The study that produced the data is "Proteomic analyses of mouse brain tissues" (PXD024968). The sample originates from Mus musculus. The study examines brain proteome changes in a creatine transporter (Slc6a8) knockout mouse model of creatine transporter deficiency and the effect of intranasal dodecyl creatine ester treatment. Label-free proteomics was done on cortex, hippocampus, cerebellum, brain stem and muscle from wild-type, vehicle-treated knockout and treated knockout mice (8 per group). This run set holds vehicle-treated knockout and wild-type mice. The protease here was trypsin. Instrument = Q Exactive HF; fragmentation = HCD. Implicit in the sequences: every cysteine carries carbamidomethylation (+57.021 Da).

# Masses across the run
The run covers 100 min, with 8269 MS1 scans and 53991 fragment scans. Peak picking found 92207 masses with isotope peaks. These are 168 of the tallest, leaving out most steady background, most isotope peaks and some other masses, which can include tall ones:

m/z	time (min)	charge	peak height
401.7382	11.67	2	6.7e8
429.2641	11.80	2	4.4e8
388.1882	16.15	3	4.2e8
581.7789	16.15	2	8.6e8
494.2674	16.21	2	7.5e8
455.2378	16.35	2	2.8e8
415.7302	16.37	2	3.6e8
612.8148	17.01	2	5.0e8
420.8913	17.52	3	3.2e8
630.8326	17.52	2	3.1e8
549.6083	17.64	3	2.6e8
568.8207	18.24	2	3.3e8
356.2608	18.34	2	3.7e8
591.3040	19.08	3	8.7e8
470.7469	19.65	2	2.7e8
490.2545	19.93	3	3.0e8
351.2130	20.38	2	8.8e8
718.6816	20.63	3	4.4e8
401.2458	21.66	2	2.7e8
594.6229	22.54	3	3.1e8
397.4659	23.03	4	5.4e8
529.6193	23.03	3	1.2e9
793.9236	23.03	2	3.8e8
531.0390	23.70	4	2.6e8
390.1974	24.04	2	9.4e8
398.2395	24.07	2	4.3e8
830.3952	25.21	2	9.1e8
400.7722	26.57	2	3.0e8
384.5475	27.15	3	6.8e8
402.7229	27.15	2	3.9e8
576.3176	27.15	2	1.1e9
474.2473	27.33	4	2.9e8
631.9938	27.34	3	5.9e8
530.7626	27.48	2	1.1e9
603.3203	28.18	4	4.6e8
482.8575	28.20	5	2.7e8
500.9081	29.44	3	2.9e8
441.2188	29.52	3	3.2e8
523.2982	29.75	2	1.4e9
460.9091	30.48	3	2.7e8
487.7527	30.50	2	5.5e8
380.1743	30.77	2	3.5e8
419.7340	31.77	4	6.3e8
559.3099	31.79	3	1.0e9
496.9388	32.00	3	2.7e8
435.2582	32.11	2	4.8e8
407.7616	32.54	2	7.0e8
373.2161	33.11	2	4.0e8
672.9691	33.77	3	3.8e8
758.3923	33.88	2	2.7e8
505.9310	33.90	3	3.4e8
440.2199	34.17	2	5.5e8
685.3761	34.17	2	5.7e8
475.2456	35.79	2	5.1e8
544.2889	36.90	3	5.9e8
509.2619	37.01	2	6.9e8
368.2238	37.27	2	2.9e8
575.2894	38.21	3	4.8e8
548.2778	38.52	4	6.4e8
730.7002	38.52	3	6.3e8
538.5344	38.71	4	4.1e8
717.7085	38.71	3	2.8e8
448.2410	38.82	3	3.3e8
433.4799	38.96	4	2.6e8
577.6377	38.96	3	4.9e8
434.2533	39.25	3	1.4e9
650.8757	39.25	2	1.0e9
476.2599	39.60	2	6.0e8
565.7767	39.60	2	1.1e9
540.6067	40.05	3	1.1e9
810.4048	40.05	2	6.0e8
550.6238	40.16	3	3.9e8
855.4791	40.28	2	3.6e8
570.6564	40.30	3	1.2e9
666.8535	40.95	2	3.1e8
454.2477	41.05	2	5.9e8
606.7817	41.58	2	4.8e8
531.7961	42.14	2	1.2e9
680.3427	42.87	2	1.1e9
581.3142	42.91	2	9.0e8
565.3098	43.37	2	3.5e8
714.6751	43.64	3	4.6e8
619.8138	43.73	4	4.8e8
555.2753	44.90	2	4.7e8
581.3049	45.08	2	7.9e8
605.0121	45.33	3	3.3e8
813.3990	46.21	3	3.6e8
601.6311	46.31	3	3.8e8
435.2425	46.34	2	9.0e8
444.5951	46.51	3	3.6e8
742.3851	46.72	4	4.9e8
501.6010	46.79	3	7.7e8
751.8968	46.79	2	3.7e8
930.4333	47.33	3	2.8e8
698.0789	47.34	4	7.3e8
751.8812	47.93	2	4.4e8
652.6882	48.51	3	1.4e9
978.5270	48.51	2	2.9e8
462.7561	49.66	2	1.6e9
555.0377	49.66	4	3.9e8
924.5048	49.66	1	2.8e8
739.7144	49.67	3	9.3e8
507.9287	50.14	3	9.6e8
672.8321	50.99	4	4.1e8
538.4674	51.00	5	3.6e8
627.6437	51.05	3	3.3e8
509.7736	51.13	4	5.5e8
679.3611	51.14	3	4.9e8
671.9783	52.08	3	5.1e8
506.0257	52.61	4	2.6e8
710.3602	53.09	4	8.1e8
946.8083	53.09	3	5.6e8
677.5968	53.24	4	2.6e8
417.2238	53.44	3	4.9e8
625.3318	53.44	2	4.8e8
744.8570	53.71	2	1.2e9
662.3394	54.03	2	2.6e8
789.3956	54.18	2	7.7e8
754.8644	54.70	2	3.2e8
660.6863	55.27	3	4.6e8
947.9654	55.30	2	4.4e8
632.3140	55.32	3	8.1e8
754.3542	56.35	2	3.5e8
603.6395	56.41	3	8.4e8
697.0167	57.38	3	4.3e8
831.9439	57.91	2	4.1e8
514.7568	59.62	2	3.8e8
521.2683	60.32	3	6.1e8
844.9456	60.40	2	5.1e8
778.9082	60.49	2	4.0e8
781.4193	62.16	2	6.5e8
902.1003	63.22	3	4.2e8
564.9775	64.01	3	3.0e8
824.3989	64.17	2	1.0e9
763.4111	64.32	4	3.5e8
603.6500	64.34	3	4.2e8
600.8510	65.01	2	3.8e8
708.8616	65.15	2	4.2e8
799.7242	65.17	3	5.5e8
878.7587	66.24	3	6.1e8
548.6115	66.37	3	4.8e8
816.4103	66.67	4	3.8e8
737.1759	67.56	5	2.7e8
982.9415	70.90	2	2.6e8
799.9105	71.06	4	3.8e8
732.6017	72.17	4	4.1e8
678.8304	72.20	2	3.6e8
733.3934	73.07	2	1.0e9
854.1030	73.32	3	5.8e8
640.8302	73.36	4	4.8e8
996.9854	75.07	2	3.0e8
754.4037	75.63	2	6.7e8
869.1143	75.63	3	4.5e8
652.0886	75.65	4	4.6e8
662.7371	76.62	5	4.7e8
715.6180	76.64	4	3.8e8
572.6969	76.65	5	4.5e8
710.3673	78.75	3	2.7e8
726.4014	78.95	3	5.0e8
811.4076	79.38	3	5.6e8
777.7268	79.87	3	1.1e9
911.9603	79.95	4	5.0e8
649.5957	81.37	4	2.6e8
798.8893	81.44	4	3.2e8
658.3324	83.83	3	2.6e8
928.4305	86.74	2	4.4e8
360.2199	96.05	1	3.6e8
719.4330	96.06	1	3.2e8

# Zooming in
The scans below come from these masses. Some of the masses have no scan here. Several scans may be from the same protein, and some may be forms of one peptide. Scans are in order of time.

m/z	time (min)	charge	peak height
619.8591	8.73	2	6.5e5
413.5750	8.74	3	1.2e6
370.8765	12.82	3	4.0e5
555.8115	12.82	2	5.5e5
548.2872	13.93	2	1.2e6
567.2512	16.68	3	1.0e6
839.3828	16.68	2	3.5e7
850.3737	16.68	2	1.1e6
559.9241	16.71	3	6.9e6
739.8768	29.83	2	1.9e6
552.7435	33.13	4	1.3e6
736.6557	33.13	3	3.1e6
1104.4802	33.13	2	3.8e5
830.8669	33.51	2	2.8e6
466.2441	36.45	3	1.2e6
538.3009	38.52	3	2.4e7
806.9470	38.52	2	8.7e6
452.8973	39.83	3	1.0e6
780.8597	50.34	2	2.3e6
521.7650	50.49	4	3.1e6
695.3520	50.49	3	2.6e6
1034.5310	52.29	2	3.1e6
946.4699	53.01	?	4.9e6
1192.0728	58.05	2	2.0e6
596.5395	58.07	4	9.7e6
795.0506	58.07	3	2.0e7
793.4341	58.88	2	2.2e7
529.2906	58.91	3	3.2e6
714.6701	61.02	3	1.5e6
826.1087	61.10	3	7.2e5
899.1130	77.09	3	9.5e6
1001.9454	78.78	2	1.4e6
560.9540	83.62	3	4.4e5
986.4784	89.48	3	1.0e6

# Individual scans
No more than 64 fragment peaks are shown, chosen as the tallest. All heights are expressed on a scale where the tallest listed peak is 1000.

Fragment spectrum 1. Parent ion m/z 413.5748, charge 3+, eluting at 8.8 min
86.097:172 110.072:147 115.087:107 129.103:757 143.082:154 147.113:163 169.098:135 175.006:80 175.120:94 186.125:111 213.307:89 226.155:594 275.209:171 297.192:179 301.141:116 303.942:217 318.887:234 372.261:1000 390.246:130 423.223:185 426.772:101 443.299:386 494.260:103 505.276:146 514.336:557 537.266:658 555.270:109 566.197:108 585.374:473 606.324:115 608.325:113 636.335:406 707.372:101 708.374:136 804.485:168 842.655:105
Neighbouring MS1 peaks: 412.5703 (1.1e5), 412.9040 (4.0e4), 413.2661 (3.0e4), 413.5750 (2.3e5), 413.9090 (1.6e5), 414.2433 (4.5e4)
Peptide: EEKPAVAAAPKK, 0.99
From: Alpha-crystallin B chain (Cryab, P23927)
Ions assigned:
m/z 115.087: AA-CO internal
m/z 129.103: y1-H2O
m/z 143.082: AA internal
m/z 147.113: y1
m/z 169.098: PA internal
m/z 226.155: KP internal
m/z 275.209: y2
m/z 297.192: KPA internal
m/z 372.261: y3
m/z 426.772: y9^2
m/z 443.299: y4
m/z 514.336: y5
m/z 537.266: b5-H2O
m/z 585.374: y6
m/z 636.335: b6-H2O
m/z 707.372: b7-H2O

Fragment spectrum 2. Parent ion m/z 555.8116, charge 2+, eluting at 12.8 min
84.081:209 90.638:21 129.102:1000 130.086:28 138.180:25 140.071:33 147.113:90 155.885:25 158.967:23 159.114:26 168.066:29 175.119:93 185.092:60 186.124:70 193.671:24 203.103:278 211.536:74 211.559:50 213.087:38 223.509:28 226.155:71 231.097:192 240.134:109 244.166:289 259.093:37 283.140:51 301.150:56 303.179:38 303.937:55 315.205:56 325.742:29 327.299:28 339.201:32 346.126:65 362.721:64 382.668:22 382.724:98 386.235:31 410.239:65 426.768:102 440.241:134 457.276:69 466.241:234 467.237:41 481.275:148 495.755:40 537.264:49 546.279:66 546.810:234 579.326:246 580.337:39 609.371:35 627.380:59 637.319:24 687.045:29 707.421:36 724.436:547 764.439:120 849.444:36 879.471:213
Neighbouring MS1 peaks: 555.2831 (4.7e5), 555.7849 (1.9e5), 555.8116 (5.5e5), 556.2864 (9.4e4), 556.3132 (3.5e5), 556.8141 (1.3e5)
Compared with scan 1, the neutral mass is about 128.09 Da lighter. Recurring here: scan 1's y1. Shifted by that mass, divided by the ion's charge: scan 1's y3 to 244.166 (y2 here), y4 to 315.205 (y3 here), y6 to 457.276 (y5 here), y9^2 to 362.721 (y8^2 here).
Peptide: EEKPAVAAAPK, 0.99
From: Alpha-crystallin B chain (Cryab, P23927)
Ions assigned:
m/z 84.081: immonium K-NH3
m/z 129.102: y1-H2O
m/z 130.086: y1-NH3
m/z 147.113: y1
m/z 226.155: y2-H2O
m/z 231.097: a2
m/z 240.134: AAP internal
m/z 244.166: y2
m/z 259.093: b2
m/z 315.205: y3
m/z 339.201: PAVA internal
m/z 362.721: y8^2
m/z 410.239: PAVAA internal
m/z 426.768: y9^2
m/z 457.276: y5
m/z 481.275: PAVAAA internal
m/z 537.264: b5-H2O
m/z 546.810: precursor-H2O^2
m/z 627.380: y7
m/z 637.319: b6-NH3
m/z 724.436: y8
m/z 849.444: b9-H2O
Another precursor seems to contribute: TEDGKIYQR, charge 2, m/z 555.28; its peaks: y1 175.119, y2 303.179, b3 346.126, y3 466.241, y4 579.326, y5 707.421, y6 764.439, y7 879.471

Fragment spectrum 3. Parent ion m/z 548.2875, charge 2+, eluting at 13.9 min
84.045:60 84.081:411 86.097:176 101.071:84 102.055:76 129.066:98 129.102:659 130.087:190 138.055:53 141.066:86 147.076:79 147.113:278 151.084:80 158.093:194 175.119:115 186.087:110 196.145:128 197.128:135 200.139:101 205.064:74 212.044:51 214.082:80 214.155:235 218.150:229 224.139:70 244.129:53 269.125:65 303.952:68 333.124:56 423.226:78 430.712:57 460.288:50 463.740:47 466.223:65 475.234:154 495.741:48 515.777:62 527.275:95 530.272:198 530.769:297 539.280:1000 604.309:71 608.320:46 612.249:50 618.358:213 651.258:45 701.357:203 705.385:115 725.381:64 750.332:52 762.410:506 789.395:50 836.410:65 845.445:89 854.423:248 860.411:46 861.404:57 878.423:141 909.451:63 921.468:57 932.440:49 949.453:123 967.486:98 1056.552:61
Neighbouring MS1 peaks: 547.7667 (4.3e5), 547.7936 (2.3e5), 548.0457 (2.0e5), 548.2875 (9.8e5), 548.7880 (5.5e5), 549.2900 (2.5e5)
Peptide: QLEEEVKAK plus a sodium ion in place of a proton (+21.982 Da), site not determined, 0.90
From: Myosin-2 (Myh2, G3UW82) (or a close relative)
Ions assigned:
m/z 84.045: immonium E-H2O
m/z 84.081: immonium K-NH3
m/z 86.097: immonium L/I
m/z 101.071: a1
m/z 102.055: immonium E
m/z 129.102: y1-H2O
m/z 130.087: y1-NH3
m/z 147.113: y1
m/z 200.139: y2-H2O
m/z 214.155: a2
m/z 218.150: y2
m/z 224.139: b2-H2O
m/z 430.712: b7-H2O^2
m/z 475.234: b8^2
m/z 539.280: precursor-H2O^2
m/z 651.258: b5
m/z 725.381: y6
m/z 750.332: b6
m/z 836.410: y7-H2O
m/z 854.423: y7
m/z 860.411: b7-H2O
m/z 861.404: b7-NH3
m/z 878.423: b7
m/z 921.468: a8
m/z 932.440: b8-NH3
m/z 949.453: b8

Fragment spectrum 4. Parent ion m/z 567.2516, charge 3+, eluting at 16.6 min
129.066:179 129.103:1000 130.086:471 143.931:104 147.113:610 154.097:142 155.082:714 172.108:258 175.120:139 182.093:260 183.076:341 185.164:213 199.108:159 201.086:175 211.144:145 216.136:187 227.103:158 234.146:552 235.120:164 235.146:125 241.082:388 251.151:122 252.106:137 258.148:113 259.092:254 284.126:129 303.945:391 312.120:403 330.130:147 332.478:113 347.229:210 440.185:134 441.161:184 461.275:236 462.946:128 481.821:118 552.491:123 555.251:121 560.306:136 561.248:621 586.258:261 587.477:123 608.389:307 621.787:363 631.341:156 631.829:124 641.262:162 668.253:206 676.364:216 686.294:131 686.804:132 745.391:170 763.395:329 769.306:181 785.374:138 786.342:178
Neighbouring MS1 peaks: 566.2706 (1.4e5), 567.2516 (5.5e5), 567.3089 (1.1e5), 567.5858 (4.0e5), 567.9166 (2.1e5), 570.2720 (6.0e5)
Peptide: QAEEAEEQSNTNLSK + a sodium ion in place of a proton (+21.982 Da) (site open), 0.90
From: Myosin-2 (Myh2, G3UW82)
Ions assigned:
m/z 129.103: y1-H2O
m/z 130.086: y1-NH3
m/z 147.113: y1
m/z 172.108: a2
m/z 182.093: b2-H2O
m/z 183.076: b2-NH3
m/z 201.086: AE internal
m/z 216.136: y2-H2O
m/z 234.146: y2
m/z 241.082: EE-H2O internal
m/z 259.092: EE internal
m/z 312.120: b3-NH3
m/z 330.130: AEE internal
m/z 347.229: y3
m/z 440.185: b4-H2O
m/z 441.161: b4-NH3
m/z 461.275: y4
m/z 561.248: precursor-H2O^3
m/z 586.258: y10^2
m/z 621.787: y11^2
m/z 676.364: y6
m/z 686.294: y12^2
m/z 745.391: y7-H2O
m/z 763.395: y7
m/z 786.342: y14^2

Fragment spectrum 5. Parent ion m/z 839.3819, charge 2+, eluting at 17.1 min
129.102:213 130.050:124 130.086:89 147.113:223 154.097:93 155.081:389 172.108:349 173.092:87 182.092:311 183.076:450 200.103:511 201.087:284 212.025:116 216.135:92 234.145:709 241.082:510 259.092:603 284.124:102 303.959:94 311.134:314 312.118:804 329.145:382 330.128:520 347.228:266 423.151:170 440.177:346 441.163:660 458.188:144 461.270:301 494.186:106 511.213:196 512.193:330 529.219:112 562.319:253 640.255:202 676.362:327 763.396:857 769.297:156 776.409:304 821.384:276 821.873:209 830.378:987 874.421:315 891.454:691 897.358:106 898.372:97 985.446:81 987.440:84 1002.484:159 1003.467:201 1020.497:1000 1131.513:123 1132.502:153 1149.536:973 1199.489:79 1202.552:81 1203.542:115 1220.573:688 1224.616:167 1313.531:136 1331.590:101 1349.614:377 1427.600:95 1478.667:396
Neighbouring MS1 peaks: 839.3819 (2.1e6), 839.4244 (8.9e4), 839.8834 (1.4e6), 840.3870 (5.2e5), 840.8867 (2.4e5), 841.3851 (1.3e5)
Compared with scan 4, the neutral mass is about 21.98 Da lighter. Recurring here: scan 4's y1, y2, y3, y4, y6 and y7.
Peptide: QAEEAEEQSNTNLSK, 0.99
From: Myosin-2 (Myh2, G3UW82)
Ions assigned:
m/z 129.102: y1-H2O
m/z 130.086: y1-NH3
m/z 147.113: y1
m/z 172.108: a2
m/z 173.092: AE-CO internal
m/z 182.092: b2-H2O
m/z 183.076: b2-NH3
m/z 200.103: b2
m/z 201.087: AE internal
m/z 216.135: y2-H2O
m/z 234.145: y2
m/z 241.082: EE-H2O internal
m/z 259.092: EE internal
m/z 311.134: b3-H2O
m/z 312.118: b3-NH3
m/z 329.145: b3
m/z 330.128: AEE internal
m/z 347.228: y3
m/z 440.177: b4-H2O
m/z 441.163: b4-NH3
m/z 458.188: b4
m/z 461.270: y4
m/z 511.213: b5-H2O
m/z 512.193: b5-NH3
m/z 562.319: y5
m/z 640.255: b6-H2O
m/z 676.362: y6
m/z 763.396: y7
m/z 769.297: b7-H2O
m/z 830.378: precursor-H2O^2
m/z 874.421: y8-NH3
m/z 891.454: y8
m/z 897.358: b8-H2O
m/z 1002.484: y9-H2O
m/z 1003.467: y9-NH3
m/z 1020.497: y9
m/z 1132.502: y10-NH3
m/z 1149.536: y10
m/z 1199.489: b11-H2O
m/z 1202.552: y11-H2O
m/z 1203.542: y11-NH3
m/z 1220.573: y11
m/z 1313.531: b12-H2O
m/z 1349.614: y12
m/z 1427.600: b13-NH3
m/z 1478.667: y13

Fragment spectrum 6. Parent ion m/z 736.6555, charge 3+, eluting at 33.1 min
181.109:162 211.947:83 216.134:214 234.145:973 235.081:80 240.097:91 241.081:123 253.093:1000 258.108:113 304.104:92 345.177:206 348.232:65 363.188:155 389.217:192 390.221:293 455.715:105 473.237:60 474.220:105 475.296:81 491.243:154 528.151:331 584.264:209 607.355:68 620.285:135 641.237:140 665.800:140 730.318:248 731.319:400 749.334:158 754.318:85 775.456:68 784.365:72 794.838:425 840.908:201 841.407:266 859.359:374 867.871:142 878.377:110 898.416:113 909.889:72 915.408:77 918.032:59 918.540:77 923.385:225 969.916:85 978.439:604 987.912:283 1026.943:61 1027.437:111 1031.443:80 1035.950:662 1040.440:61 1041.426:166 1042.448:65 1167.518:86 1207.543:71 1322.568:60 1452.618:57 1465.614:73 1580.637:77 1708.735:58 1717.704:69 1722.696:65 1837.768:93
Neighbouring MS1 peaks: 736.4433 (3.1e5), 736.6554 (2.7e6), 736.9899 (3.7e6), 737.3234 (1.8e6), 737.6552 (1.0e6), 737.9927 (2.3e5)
Peptide: HDCDLLREQYEEEQESK, 0.99
From: Myosin-2 (Myh2, G3UW82)
Ions assigned:
m/z 216.134: y2-H2O
m/z 234.145: y2
m/z 235.081: b2-H2O
m/z 240.097: EQ-H2O internal
m/z 253.093: b2
m/z 258.108: EQ internal
m/z 345.177: y3-H2O
m/z 363.188: y3
m/z 455.715: b7^2
m/z 473.237: y4-H2O
m/z 474.220: y4-NH3
m/z 491.243: y4
m/z 528.151: b4
m/z 584.264: b9^2
m/z 620.285: y5
m/z 641.237: b5
m/z 665.800: b10^2
m/z 730.318: b11^2
m/z 731.319: y6-H2O
m/z 749.334: y6
m/z 754.318: b6
m/z 784.365: y12^2
m/z 794.838: b12^2
m/z 840.908: y13^2
m/z 841.407: y13^2 iso1
m/z 859.359: b13^2
m/z 878.377: y7
m/z 898.416: y14^2
m/z 923.385: b14^2
m/z 969.916: y15-NH3^2
m/z 978.439: y15^2
m/z 987.912: b15^2
m/z 1026.943: y16-H2O^2
m/z 1027.437: y16-NH3^2
m/z 1031.443: b16^2
m/z 1035.950: y16^2
m/z 1041.426: y8
m/z 1167.518: b9
m/z 1717.704: b13

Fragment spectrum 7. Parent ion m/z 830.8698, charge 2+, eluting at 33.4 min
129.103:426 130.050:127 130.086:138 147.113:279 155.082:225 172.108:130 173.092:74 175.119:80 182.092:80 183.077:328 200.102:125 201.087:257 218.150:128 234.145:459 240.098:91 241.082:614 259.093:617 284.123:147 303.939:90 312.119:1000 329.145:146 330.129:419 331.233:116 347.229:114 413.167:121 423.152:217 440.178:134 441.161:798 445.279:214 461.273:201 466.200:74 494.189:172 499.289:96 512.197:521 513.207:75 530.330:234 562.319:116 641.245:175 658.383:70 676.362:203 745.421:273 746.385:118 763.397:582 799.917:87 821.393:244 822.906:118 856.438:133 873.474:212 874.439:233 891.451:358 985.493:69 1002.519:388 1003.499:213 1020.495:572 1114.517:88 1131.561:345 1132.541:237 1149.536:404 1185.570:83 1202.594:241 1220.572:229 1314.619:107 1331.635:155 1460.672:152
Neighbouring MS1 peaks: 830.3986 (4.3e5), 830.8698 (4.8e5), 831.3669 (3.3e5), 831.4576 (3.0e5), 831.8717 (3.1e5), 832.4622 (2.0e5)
Compared with scan 5, this peptide measures about 17.02 Da lighter. Shared peaks include scan 5's y4, y5, y6, y7, y8, y9, y10 and y11. Shifted by that mass: scan 5's b2 to 183.077, b3 to 312.119, b4 to 441.161.
Peptide: (pyro)-QAEEAEEQSNTNLSK, 0.99
From: Myosin-2 (Myh2, G3UW82)
Ions assigned:
m/z 129.103: y1-H2O
m/z 130.086: y1-NH3
m/z 147.113: y1
m/z 155.082: a2
m/z 173.092: AE-CO internal
m/z 183.077: b2
m/z 201.087: AE internal
m/z 234.145: y2
m/z 241.082: EE-H2O internal
m/z 259.093: EE internal
m/z 284.123: a3
m/z 312.119: b3
m/z 330.129: AEE internal
m/z 347.229: y3
m/z 413.167: a4
m/z 423.152: b4-H2O
m/z 441.161: b4
m/z 461.273: y4
m/z 494.189: b5-H2O
m/z 512.197: b5
m/z 562.319: y5
m/z 641.245: b6
m/z 676.362: y6
m/z 763.397: y7
m/z 891.451: y8
m/z 1020.495: y9
m/z 1149.536: y10
m/z 1220.572: y11

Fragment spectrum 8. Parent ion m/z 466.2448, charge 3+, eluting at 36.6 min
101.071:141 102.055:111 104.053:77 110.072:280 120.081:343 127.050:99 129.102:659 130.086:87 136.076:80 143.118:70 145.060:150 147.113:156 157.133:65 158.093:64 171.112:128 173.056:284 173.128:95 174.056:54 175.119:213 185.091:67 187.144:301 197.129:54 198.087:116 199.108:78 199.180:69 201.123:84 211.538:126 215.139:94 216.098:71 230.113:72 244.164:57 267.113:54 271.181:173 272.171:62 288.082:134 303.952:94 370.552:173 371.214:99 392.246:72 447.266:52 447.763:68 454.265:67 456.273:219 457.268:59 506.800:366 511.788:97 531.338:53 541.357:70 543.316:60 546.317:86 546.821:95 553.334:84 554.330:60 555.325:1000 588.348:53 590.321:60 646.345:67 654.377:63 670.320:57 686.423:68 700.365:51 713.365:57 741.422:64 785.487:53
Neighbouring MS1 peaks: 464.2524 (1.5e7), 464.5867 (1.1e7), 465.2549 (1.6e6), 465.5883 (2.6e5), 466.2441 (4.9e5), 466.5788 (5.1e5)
Peptide: DGDPTQIELRPR, 0.99
From: Voltage-dependent L-type calcium channel subunit alpha-1S (Cacna1s, Q02789)
Ions assigned:
m/z 101.071: immonium Q
m/z 102.055: immonium E
m/z 145.060: a2
m/z 158.093: y1-NH3
m/z 173.056: b2
m/z 175.119: y1
m/z 271.181: y4^2
m/z 272.171: y2
m/z 288.082: b3
m/z 370.552: y9^3
m/z 392.246: y6^2
m/z 447.266: y7-H2O^2
m/z 447.763: y7-NH3^2
m/z 456.273: y7^2
m/z 506.800: y8^2
m/z 541.357: y4
m/z 546.317: y9-H2O^2
m/z 546.821: y9-H2O^2 iso1
m/z 555.325: y9^2

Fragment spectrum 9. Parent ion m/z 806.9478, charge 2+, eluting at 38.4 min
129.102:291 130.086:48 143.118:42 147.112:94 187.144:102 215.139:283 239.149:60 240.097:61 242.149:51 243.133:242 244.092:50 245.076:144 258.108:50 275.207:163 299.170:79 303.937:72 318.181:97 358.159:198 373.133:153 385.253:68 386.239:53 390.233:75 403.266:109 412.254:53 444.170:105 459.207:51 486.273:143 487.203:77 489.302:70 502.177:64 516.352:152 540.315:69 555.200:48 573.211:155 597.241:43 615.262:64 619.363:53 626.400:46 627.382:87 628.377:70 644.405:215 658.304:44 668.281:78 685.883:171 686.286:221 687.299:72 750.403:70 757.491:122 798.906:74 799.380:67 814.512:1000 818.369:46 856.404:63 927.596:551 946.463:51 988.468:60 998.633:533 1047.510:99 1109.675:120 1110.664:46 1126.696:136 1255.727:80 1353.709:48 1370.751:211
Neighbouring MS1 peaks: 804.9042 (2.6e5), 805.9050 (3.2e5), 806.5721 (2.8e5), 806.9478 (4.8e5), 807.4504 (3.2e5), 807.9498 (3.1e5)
Peptide: IEDEQAIGIQLQKK, 0.99
From: Myosin-2 (Myh2, G3UW82)
Ions assigned:
m/z 129.102: y1-H2O
m/z 130.086: y1-NH3
m/z 147.112: y1
m/z 215.139: a2
m/z 240.097: EQ-H2O internal
m/z 242.149: IQ internal
m/z 243.133: b2
m/z 245.076: ED internal
m/z 258.108: EQ internal
m/z 275.207: y2
m/z 299.170: GIQ internal
m/z 358.159: b3
m/z 373.133: DEQ internal
m/z 385.253: y3-H2O
m/z 386.239: y3-NH3
m/z 403.266: y3
m/z 412.254: IGIQ internal
m/z 444.170: DEQA internal
m/z 459.207: a4
m/z 487.203: b4
m/z 502.177: EDEQ internal
m/z 516.352: y4
m/z 615.262: b5
m/z 619.363: y11-H2O^2
m/z 627.382: y5-NH3
m/z 628.377: y11^2
m/z 644.405: y5
m/z 668.281: b6-H2O
m/z 685.883: y12^2
m/z 750.403: y13^2
m/z 757.491: y6
m/z 799.380: b7
m/z 814.512: y7
m/z 856.404: b8
m/z 927.596: y8
m/z 998.633: y9
m/z 1109.675: y10-NH3
m/z 1126.696: y10
m/z 1255.727: y11
m/z 1370.751: y12

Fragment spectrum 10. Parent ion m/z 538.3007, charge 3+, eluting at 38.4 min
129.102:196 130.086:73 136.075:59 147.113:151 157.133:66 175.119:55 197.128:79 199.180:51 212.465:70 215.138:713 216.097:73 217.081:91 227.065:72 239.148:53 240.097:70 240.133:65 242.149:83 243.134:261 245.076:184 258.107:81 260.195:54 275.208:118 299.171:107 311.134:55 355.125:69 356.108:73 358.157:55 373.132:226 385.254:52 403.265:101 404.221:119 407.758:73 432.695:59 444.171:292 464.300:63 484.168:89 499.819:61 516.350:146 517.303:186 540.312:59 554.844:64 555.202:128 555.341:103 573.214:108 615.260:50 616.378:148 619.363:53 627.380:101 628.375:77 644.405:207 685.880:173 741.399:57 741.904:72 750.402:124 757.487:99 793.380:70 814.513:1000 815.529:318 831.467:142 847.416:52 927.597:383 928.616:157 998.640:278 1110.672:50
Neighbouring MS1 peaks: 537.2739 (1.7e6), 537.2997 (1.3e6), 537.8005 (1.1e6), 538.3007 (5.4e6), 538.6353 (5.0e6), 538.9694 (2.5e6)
Same neutral mass as scan 9, in a different charge state and at about the same time. Shared peaks include that scan's y5, y6, y7, y8, y9, y11^2, y12^2 and y13^2.
Peptide: IEDEQAIGIQLQKK, 0.99
From: Myosin-2 (Myh2, G3UW82)
Ions assigned:
m/z 129.102: y1-H2O
m/z 130.086: y1-NH3
m/z 147.113: y1
m/z 215.138: a2
m/z 217.081: ED-CO internal
m/z 227.065: ED-H2O internal
m/z 240.097: EQ-H2O internal
m/z 242.149: IQ internal
m/z 243.134: b2
m/z 245.076: ED internal
m/z 258.107: EQ internal
m/z 275.208: y2
m/z 299.171: GIQ internal
m/z 355.125: DEQ-H2O internal
m/z 358.157: b3
m/z 373.132: DEQ internal
m/z 385.254: y3-H2O
m/z 403.265: y3
m/z 407.758: y7^2
m/z 444.171: DEQA internal
m/z 464.300: y8^2
m/z 499.819: y9^2
m/z 516.350: y4
m/z 555.341: y10-NH3^2
m/z 615.260: b5
m/z 619.363: y11-H2O^2
m/z 627.380: y5-NH3
m/z 628.375: y11^2
m/z 644.405: y5
m/z 685.880: y12^2
m/z 741.399: y13-H2O^2
m/z 741.904: y13-NH3^2
m/z 750.402: y13^2
m/z 757.487: y6
m/z 814.513: y7
m/z 927.597: y8
m/z 998.640: y9

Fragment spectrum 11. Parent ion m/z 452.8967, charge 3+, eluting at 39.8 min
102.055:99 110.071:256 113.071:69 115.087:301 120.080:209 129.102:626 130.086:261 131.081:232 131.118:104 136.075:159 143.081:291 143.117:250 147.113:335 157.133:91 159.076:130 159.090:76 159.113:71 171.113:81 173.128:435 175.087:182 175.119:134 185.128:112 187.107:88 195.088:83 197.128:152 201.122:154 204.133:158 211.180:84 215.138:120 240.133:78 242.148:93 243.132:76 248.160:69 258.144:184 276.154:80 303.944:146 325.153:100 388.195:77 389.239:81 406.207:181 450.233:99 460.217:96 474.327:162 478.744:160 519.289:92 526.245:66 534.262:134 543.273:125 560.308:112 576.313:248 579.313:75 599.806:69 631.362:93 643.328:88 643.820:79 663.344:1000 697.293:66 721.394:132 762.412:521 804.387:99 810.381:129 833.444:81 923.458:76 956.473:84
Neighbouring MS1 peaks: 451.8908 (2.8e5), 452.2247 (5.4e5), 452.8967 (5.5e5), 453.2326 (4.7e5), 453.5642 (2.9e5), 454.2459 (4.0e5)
Peptide: ASLEGHMEILEK, 0.90
From: Ankyrin repeat domain-containing protein 2 (Ankrd2, Q9WV06)
Ions assigned:
m/z 102.055: immonium E
m/z 110.071: immonium H
m/z 129.102: y1-H2O
m/z 130.086: y1-NH3
m/z 131.081: a2
m/z 147.113: y1
m/z 159.076: b2
m/z 258.144: y2-H2O
m/z 276.154: y2
m/z 389.239: y3
m/z 450.233: y7^2
m/z 478.744: y8^2
m/z 534.262: y9-H2O^2
m/z 543.273: y9^2
m/z 599.806: y10^2
m/z 631.362: y5
m/z 643.328: y11^2
m/z 762.412: y6
m/z 956.473: y8

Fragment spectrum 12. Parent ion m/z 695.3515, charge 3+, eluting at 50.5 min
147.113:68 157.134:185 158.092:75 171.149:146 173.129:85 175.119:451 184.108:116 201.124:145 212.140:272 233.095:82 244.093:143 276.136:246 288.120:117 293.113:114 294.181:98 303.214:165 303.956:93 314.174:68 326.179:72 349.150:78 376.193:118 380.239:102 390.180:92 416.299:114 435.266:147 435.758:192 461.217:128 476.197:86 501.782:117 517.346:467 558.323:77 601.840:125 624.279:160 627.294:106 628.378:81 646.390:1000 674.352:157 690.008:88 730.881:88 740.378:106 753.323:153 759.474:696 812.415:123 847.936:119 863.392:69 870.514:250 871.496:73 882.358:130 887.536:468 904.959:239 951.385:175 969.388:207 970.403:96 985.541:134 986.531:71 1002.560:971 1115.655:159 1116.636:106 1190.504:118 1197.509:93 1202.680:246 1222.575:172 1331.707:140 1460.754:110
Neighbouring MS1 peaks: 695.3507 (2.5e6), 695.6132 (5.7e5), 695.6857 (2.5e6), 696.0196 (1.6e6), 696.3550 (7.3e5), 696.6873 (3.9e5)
Peptide: M(ox)KNAYEESLDQLETLKR, 0.99
From: Myosin-2 (Myh2, G3UW82)
Ions assigned:
m/z 158.092: y1-NH3
m/z 173.129: SL-CO internal
m/z 175.119: y1
m/z 201.124: SL internal
m/z 212.140: b2-CH4SO
m/z 244.093: DQ internal
m/z 276.136: b2
m/z 293.113: YE internal
m/z 303.214: y2
m/z 349.150: NAY internal
m/z 380.239: y6^2
m/z 390.180: b3
m/z 416.299: y3
m/z 435.266: y7-H2O^2
m/z 435.758: y7-NH3^2
m/z 461.217: b4
m/z 476.197: b8-H2O^2
m/z 501.782: y8^2
m/z 517.346: y4
m/z 558.323: y9^2
m/z 601.840: y10^2
m/z 624.279: b5
m/z 628.378: y5-H2O
m/z 646.390: y5
m/z 730.881: y12^2
m/z 753.323: b6
m/z 759.474: y6
m/z 812.415: y13^2
m/z 847.936: y14^2
m/z 870.514: y7-NH3
m/z 882.358: b7
m/z 887.536: y7
m/z 904.959: y15^2
m/z 951.385: b8-H2O
m/z 969.388: b8
m/z 985.541: y8-NH3
m/z 1002.560: y8
m/z 1115.655: y9
m/z 1197.509: b10
m/z 1202.680: y10
m/z 1331.707: y11
m/z 1460.754: y12

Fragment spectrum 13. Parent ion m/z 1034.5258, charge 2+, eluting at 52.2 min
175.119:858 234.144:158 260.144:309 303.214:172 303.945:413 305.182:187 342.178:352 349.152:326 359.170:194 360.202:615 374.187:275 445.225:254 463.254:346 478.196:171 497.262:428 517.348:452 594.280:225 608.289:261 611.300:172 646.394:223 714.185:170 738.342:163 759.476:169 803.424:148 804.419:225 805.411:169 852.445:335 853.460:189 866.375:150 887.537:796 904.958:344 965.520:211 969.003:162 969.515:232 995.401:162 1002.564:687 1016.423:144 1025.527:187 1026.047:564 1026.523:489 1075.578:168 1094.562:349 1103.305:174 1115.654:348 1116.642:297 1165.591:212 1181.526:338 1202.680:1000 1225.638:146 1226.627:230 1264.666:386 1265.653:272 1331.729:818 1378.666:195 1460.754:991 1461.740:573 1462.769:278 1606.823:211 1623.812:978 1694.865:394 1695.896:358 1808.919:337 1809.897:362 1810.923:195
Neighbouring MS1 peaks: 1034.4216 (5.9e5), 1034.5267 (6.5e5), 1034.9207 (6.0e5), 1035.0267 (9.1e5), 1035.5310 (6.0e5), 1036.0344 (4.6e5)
Relative to scan 12, this peptide measures about 16.00 Da lighter. Recurring here: that scan's y6, y7, y8, y9, y10, y11, y12 and y15^2. Shifted by that mass: scan 12's b2 to 260.144, b3 to 374.187, b4 to 445.225, b5 to 608.289, b7 to 866.375.
Peptide: MKNAYEESLDQLETLKR, 0.99
From: Myosin-2 (Myh2, G3UW82)
Ions assigned:
m/z 175.119: y1
m/z 260.144: b2
m/z 303.214: y2
m/z 349.152: NAY internal
m/z 374.187: b3
m/z 445.225: b4
m/z 478.196: NAYE internal
m/z 517.348: y4
m/z 608.289: b5
m/z 646.394: y5
m/z 759.476: y6
m/z 803.424: y13-H2O^2
m/z 866.375: b7
m/z 887.537: y7
m/z 904.958: y15^2
m/z 969.003: y16^2
m/z 1002.564: y8
m/z 1025.527: precursor-H2O^2
m/z 1115.654: y9
m/z 1181.526: b10
m/z 1202.680: y10
m/z 1331.729: y11
m/z 1460.754: y12
m/z 1606.823: y13-NH3
m/z 1623.812: y13
m/z 1694.865: y14
m/z 1808.919: y15
Another precursor seems to contribute: RSDTGLYSITAVNNLGTASK, charge 2, m/z 1034.53; its peaks: y2 234.144, y3 305.182, b3 359.170, y5 463.254, y11 1075.578, b11 1165.591, b12 1264.666

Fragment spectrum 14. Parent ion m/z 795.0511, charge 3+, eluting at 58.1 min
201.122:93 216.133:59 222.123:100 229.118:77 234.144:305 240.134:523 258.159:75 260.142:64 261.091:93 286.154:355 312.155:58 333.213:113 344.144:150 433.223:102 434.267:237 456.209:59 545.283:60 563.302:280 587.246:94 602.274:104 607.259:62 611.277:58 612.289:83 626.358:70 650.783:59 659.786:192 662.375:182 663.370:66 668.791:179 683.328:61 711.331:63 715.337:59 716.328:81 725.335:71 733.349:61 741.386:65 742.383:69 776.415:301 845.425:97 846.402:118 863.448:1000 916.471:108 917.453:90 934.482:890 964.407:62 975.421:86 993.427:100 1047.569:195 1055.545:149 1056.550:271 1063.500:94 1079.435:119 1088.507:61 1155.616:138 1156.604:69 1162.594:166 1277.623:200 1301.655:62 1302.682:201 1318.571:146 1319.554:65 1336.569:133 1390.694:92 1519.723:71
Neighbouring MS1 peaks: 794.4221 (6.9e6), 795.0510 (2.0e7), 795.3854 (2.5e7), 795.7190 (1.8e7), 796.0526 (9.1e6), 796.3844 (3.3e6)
Peptide: EKSEMKMEIDDLASNVETVSK, 0.99
From: Myosin-2 (Myh2, G3UW82)
Ions assigned:
m/z 201.122: TV internal
m/z 216.133: y2-H2O
m/z 229.118: ID internal
m/z 234.144: y2
m/z 240.134: b2-H2O
m/z 260.142: MK internal
m/z 261.091: EM internal
m/z 333.213: y3
m/z 344.144: IDD internal
m/z 434.267: y4
m/z 456.209: b4-H2O
m/z 545.283: y5-H2O
m/z 563.302: y5
m/z 587.246: b5-H2O
m/z 602.274: b10-H2O^2
m/z 611.277: b10^2
m/z 659.786: b11-H2O^2
m/z 662.375: y6
m/z 668.791: b11^2
m/z 715.337: b6-H2O
m/z 716.328: b6-NH3
m/z 725.335: b12^2
m/z 733.349: b6
m/z 776.415: y7
m/z 845.425: y8-H2O
m/z 863.448: y8
m/z 916.471: y9-H2O
m/z 917.453: y9-NH3
m/z 934.482: y9
m/z 975.421: b8-H2O
m/z 993.427: b8
m/z 1047.569: y10
m/z 1063.500: y19^2
m/z 1088.507: b9-H2O
m/z 1162.594: y11
m/z 1277.623: y12
m/z 1318.571: b11-H2O
m/z 1319.554: b11-NH3
m/z 1336.569: b11
m/z 1390.694: y13
m/z 1519.723: y14

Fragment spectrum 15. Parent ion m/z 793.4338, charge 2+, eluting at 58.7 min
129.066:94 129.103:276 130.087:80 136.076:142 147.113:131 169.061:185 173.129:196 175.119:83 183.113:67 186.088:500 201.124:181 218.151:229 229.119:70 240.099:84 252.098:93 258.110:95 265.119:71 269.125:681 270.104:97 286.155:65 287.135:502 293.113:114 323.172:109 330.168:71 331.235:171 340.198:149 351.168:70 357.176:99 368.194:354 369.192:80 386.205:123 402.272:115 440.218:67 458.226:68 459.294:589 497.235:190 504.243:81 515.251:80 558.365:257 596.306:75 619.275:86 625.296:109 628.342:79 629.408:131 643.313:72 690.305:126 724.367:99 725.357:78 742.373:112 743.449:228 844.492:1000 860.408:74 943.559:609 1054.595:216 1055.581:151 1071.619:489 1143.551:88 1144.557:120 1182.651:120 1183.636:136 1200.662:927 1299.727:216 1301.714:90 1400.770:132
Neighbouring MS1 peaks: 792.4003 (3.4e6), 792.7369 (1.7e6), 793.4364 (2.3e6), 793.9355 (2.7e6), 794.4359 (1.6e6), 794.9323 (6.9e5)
Peptide: GQTVEQVTNAVGALAK, 0.99
From: Myosin-2 (Myh2, G3UW82)
Ions assigned:
m/z 129.066: GA internal
m/z 129.103: y1-H2O
m/z 130.087: y1-NH3
m/z 147.113: y1
m/z 169.061: b2-NH3
m/z 186.088: b2
m/z 201.124: y2-NH3
m/z 218.151: y2
m/z 229.119: VE internal
m/z 240.099: EQ-H2O internal
m/z 258.110: EQ internal
m/z 269.125: b3-H2O
m/z 287.135: b3
m/z 330.168: TVE internal
m/z 331.235: y3
m/z 357.176: VEQ internal
m/z 368.194: b4-H2O
m/z 386.205: b4
m/z 402.272: y4
m/z 458.226: QTVE internal
m/z 459.294: y5
m/z 497.235: b5-H2O
m/z 515.251: b5
m/z 558.365: y6
m/z 625.296: b6-H2O
m/z 643.313: b6
m/z 724.367: b7-H2O
m/z 742.373: b7
m/z 743.449: y8
m/z 844.492: y9
m/z 943.559: y10
m/z 1054.595: y11-NH3
m/z 1071.619: y11
m/z 1182.651: y12-H2O
m/z 1183.636: y12-NH3
m/z 1200.662: y12
m/z 1299.727: y13
m/z 1400.770: y14

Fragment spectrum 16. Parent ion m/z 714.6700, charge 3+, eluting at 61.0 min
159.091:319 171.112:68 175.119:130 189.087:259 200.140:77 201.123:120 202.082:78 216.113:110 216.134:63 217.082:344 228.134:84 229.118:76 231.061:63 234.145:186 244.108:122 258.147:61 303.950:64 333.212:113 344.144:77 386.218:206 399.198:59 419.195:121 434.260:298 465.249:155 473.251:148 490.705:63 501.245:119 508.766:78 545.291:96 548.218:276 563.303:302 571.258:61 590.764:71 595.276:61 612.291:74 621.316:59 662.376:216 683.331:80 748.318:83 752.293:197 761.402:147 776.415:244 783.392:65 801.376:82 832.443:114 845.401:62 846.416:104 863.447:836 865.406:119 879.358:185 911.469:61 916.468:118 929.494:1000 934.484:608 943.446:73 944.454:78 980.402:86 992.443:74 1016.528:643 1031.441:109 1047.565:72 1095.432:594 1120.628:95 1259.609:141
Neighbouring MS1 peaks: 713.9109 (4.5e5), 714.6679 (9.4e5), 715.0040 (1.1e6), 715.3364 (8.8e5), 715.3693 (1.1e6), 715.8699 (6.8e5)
Compared with scan 14, this peptide measures about 241.14 Da lighter. Recurring here: that scan's y3, y4, y5, y6, y7, y8, y9 and y10. Shifted by that mass, divided by the ion's charge: that scan's b8 to 752.293 (b6 here), b10^2 to 490.705 (b8^2 here), b11 to 1095.432 (b9 here), b11^2 to 548.218 (b9^2 here).
Peptide: SEMKM(ox)EIDDLASNVETVSK, 0.60; SEM(ox)KMEIDDLASNVETVSK, 0.35
From: Myosin-2 (Myh2, G3UW82)
Ions assigned (best match):
m/z 189.087: a2
m/z 201.123: TV internal
m/z 202.082: SN internal
m/z 216.134: y2-H2O
m/z 217.082: b2
m/z 229.118: ID internal
m/z 231.061: DD internal
m/z 234.145: y2
m/z 333.212: y3
m/z 344.144: IDD internal
m/z 434.260: y4
m/z 490.705: b8^2
m/z 545.291: y5-H2O
m/z 548.218: b9^2
m/z 563.303: y5
m/z 662.376: y6
m/z 752.293: b6
m/z 776.415: y7
m/z 801.376: b7-CH4SO
m/z 846.416: y8-NH3
m/z 863.447: y8
m/z 916.468: y9-H2O
m/z 934.484: y9
m/z 980.402: b8
m/z 1031.441: b9-CH4SO
m/z 1047.565: y10
m/z 1095.432: b9
m/z 1259.609: y12-H2O

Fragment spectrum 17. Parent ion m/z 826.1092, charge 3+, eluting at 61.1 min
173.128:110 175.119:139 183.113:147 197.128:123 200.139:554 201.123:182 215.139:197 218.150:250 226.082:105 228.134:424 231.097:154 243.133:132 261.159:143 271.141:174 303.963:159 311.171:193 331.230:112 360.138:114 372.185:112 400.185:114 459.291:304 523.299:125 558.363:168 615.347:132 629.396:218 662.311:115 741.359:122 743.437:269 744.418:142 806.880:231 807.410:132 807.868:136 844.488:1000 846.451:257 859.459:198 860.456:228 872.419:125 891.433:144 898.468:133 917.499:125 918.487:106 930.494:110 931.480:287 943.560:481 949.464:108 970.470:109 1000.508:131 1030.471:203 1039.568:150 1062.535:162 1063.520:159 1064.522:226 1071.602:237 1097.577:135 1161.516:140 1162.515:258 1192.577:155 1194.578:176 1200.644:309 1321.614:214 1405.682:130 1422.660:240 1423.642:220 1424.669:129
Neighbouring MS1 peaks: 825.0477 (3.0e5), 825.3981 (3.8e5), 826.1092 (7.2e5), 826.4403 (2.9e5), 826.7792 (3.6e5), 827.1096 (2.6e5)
Against scan 15, this peptide measures about 890.45 Da heavier. Recurring here: that scan's y3, y5, y6, y8, y9, y10, y11 and y12. Moved by the same mass: that scan's b5 to 1405.682 (b13 here).
Peptide: VGNEYVTKGQTVEQVTNAVGALAK, 0.99
From: Myosin-2 (Myh2, G3UW82)
Ions assigned:
m/z 200.139: y2-H2O
m/z 201.123: y2-NH3
m/z 218.150: y2
m/z 228.134: AVG internal
m/z 271.141: b3
m/z 331.230: y3
m/z 372.185: a4
m/z 400.185: b4
m/z 459.291: y5
m/z 558.363: y6
m/z 629.396: y7
m/z 662.311: b6
m/z 743.437: y8
m/z 844.488: y9
m/z 943.560: y10
m/z 1000.508: b19-H2O^2
m/z 1064.522: b21-H2O^2
m/z 1071.602: y11
m/z 1200.644: y12
m/z 1405.682: b13

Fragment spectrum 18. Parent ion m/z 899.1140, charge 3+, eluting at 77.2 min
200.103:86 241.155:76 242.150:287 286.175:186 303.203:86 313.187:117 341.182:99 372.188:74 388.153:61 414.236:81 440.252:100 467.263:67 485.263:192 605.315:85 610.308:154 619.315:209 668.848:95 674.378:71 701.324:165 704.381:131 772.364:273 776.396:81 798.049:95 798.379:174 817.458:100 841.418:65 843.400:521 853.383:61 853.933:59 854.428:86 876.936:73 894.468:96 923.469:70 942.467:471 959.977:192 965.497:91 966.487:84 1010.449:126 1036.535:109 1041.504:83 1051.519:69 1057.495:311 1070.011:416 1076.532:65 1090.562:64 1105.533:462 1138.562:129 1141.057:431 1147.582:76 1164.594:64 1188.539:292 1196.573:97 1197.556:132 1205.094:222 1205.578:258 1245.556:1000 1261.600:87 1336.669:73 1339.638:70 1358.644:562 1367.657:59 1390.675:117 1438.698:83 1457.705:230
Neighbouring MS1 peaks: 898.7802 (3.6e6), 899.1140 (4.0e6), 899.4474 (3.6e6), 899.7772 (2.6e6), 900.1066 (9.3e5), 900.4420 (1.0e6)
Peptide: TAIAKAGYTDQVVIGM(ox)DVAASEFYR isolated at M+3, 0.85; TAIAKAGYTDQ(deam)VVIGM(ox)DVAASEFYR isolated at M+2, 0.05
From: Alpha-enolase (Eno1, P17182)
Ions assigned (best match):
m/z 286.175: b3
m/z 701.324: y5
m/z 772.364: y6
m/z 843.400: y7
m/z 942.467: y8
m/z 1057.495: y9
m/z 1197.556: y11-CH4SO

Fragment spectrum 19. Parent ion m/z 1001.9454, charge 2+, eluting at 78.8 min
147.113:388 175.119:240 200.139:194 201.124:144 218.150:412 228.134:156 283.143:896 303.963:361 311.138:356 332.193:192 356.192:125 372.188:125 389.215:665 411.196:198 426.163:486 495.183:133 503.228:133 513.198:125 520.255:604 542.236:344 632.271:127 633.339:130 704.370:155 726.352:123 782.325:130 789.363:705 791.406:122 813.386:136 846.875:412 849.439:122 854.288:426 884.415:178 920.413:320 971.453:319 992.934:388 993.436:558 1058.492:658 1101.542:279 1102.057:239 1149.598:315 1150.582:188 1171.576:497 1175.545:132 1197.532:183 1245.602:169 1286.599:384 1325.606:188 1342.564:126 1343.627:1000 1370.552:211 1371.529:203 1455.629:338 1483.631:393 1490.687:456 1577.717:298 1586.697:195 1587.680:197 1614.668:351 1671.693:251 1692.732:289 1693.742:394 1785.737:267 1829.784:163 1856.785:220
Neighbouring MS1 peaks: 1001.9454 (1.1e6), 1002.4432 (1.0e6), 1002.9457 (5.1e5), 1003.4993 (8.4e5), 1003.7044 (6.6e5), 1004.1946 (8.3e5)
Peptide: unidentified

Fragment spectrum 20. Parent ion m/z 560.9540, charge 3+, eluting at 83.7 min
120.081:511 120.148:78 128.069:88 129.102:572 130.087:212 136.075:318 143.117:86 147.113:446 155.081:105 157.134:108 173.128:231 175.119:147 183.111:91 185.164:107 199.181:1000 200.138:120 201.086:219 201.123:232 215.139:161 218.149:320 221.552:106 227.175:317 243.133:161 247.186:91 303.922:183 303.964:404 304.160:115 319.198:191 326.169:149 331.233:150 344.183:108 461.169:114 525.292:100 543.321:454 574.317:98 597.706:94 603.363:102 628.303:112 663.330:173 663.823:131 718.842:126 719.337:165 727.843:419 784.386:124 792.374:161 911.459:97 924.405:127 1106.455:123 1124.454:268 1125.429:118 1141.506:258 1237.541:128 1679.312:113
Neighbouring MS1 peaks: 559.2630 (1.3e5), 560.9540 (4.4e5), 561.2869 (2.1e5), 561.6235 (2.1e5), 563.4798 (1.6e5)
Peptide: LLEALDDMLAQDIAK with a sodium ion in place of a proton (+21.982 Da) (unlocalised), 0.90
From: EH domain-containing protein 2 (Ehd2, Q8BH64)
Ions assigned:
m/z 129.102: y1-H2O
m/z 130.087: y1-NH3
m/z 147.113: y1
m/z 199.181: a2
m/z 200.138: y2-H2O
m/z 201.123: y2-NH3
m/z 218.149: y2
m/z 227.175: b2
m/z 331.233: y3
m/z 574.317: y5
m/z 718.842: y13-H2O^2
m/z 719.337: y13-NH3^2
m/z 727.843: y13^2
m/z 784.386: y14^2
m/z 792.374: b7
m/z 1141.506: y10

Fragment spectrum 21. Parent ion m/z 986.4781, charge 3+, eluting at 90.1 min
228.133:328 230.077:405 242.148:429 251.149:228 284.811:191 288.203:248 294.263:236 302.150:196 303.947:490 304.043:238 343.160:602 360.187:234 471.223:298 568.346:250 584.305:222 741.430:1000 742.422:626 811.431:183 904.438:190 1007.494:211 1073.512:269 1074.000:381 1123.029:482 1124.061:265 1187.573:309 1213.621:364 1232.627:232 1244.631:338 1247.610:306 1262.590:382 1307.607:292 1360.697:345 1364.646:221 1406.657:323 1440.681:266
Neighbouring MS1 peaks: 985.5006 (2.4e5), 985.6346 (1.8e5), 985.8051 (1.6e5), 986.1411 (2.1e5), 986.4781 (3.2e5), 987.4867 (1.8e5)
Peptide: NDLQLQVQAEAEGLADAEERCDQ(deam)LIK, 0.40; NDLQLQVQAEAEGLADAEERCDQLIK isolated at M+1, 0.05
From: Myosin-2 (Myh2, G3UW82), if the peptide is right
Ions assigned (best match):
m/z 230.077: b2
m/z 242.148: GLA internal
m/z 343.160: b3
m/z 471.223: b4
m/z 584.305: b5
m/z 811.431: b7
m/z 1074.000: y19^2
m/z 1187.573: y21^2
m/z 1262.590: y10

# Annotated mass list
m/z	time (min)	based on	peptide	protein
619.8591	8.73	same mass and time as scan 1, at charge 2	EEKPAVAAAPKK	Cryab
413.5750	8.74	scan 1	EEKPAVAAAPKK	Cryab
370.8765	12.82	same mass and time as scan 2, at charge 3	EEKPAVAAAPK	Cryab
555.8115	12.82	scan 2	EEKPAVAAAPK	Cryab
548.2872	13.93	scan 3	QLEEEVKAK + a sodium ion in place of a proton (+21.982 Da) (site open)	Myh2 (or a close relative)
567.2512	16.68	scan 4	QAEEAEEQSNTNLSK with a sodium ion in place of a proton (+21.982 Da) (unlocalised)	Myh2
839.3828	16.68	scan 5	QAEEAEEQSNTNLSK	Myh2
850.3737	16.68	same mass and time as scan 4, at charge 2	QAEEAEEQSNTNLSK with a sodium ion in place of a proton (+21.982 Da); the site is not settled	Myh2
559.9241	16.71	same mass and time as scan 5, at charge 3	QAEEAEEQSNTNLSK	Myh2
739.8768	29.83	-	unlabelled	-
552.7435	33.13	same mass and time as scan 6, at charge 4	HDCDLLREQYEEEQESK	Myh2
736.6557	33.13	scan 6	HDCDLLREQYEEEQESK	Myh2
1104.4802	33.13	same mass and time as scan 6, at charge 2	HDCDLLREQYEEEQESK	Myh2
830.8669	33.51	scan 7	(pyro)-QAEEAEEQSNTNLSK	Myh2
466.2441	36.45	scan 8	DGDPTQIELRPR	Cacna1s
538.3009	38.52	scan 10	IEDEQAIGIQLQKK	Myh2
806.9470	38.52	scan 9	IEDEQAIGIQLQKK	Myh2
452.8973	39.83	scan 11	ASLEGHMEILEK	Ankrd2
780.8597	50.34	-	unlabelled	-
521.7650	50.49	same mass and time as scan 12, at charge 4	M(ox)KNAYEESLDQLETLKR	Myh2
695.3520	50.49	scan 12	M(ox)KNAYEESLDQLETLKR	Myh2
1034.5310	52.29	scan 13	MKNAYEESLDQLETLKR	Myh2
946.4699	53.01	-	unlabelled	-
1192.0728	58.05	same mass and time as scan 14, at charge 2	EKSEMKMEIDDLASNVETVSK	Myh2
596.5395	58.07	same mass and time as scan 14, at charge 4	EKSEMKMEIDDLASNVETVSK	Myh2
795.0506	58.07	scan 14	EKSEMKMEIDDLASNVETVSK	Myh2
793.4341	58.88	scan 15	GQTVEQVTNAVGALAK	Myh2
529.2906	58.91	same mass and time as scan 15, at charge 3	GQTVEQVTNAVGALAK	Myh2
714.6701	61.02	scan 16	SEMKM(ox)EIDDLASNVETVSK (site uncertain)	Myh2
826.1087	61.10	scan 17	VGNEYVTKGQTVEQVTNAVGALAK	Myh2
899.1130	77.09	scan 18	TAIAKAGYTDQVVIGM(ox)DVAASEFYR isolated at M+3	Eno1
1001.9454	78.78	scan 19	unlabelled	-
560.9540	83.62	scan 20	LLEALDDMLAQDIAK, carrying a sodium ion in place of a proton (+21.982 Da) at an undetermined site	Ehd2
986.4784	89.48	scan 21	NDLQLQVQAEAEGLADAEERCDQ(deam)LIK (only a guess)	Myh2, if the peptide is right

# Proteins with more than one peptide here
- Scans 1 and 2: 2 peptides of Alpha-crystallin B chain (Cryab, P23927). These scans cover residues 164-175 of its 175 residues.
- Scans 3, 4, 5, 6, 7, 9, 10, 12, 13, 14, 15, 16 and 17: 9 peptides of Myosin-2 (Myh2, G3UW82). These scans cover residues 409-432, 1101-1114, 1227-1247, 1325-1333, 1345-1361, 1491-1507 and 1888-1902 of its 1942 residues. 1 of the peptides could also come from a close relative. Scan 21 may belong here too.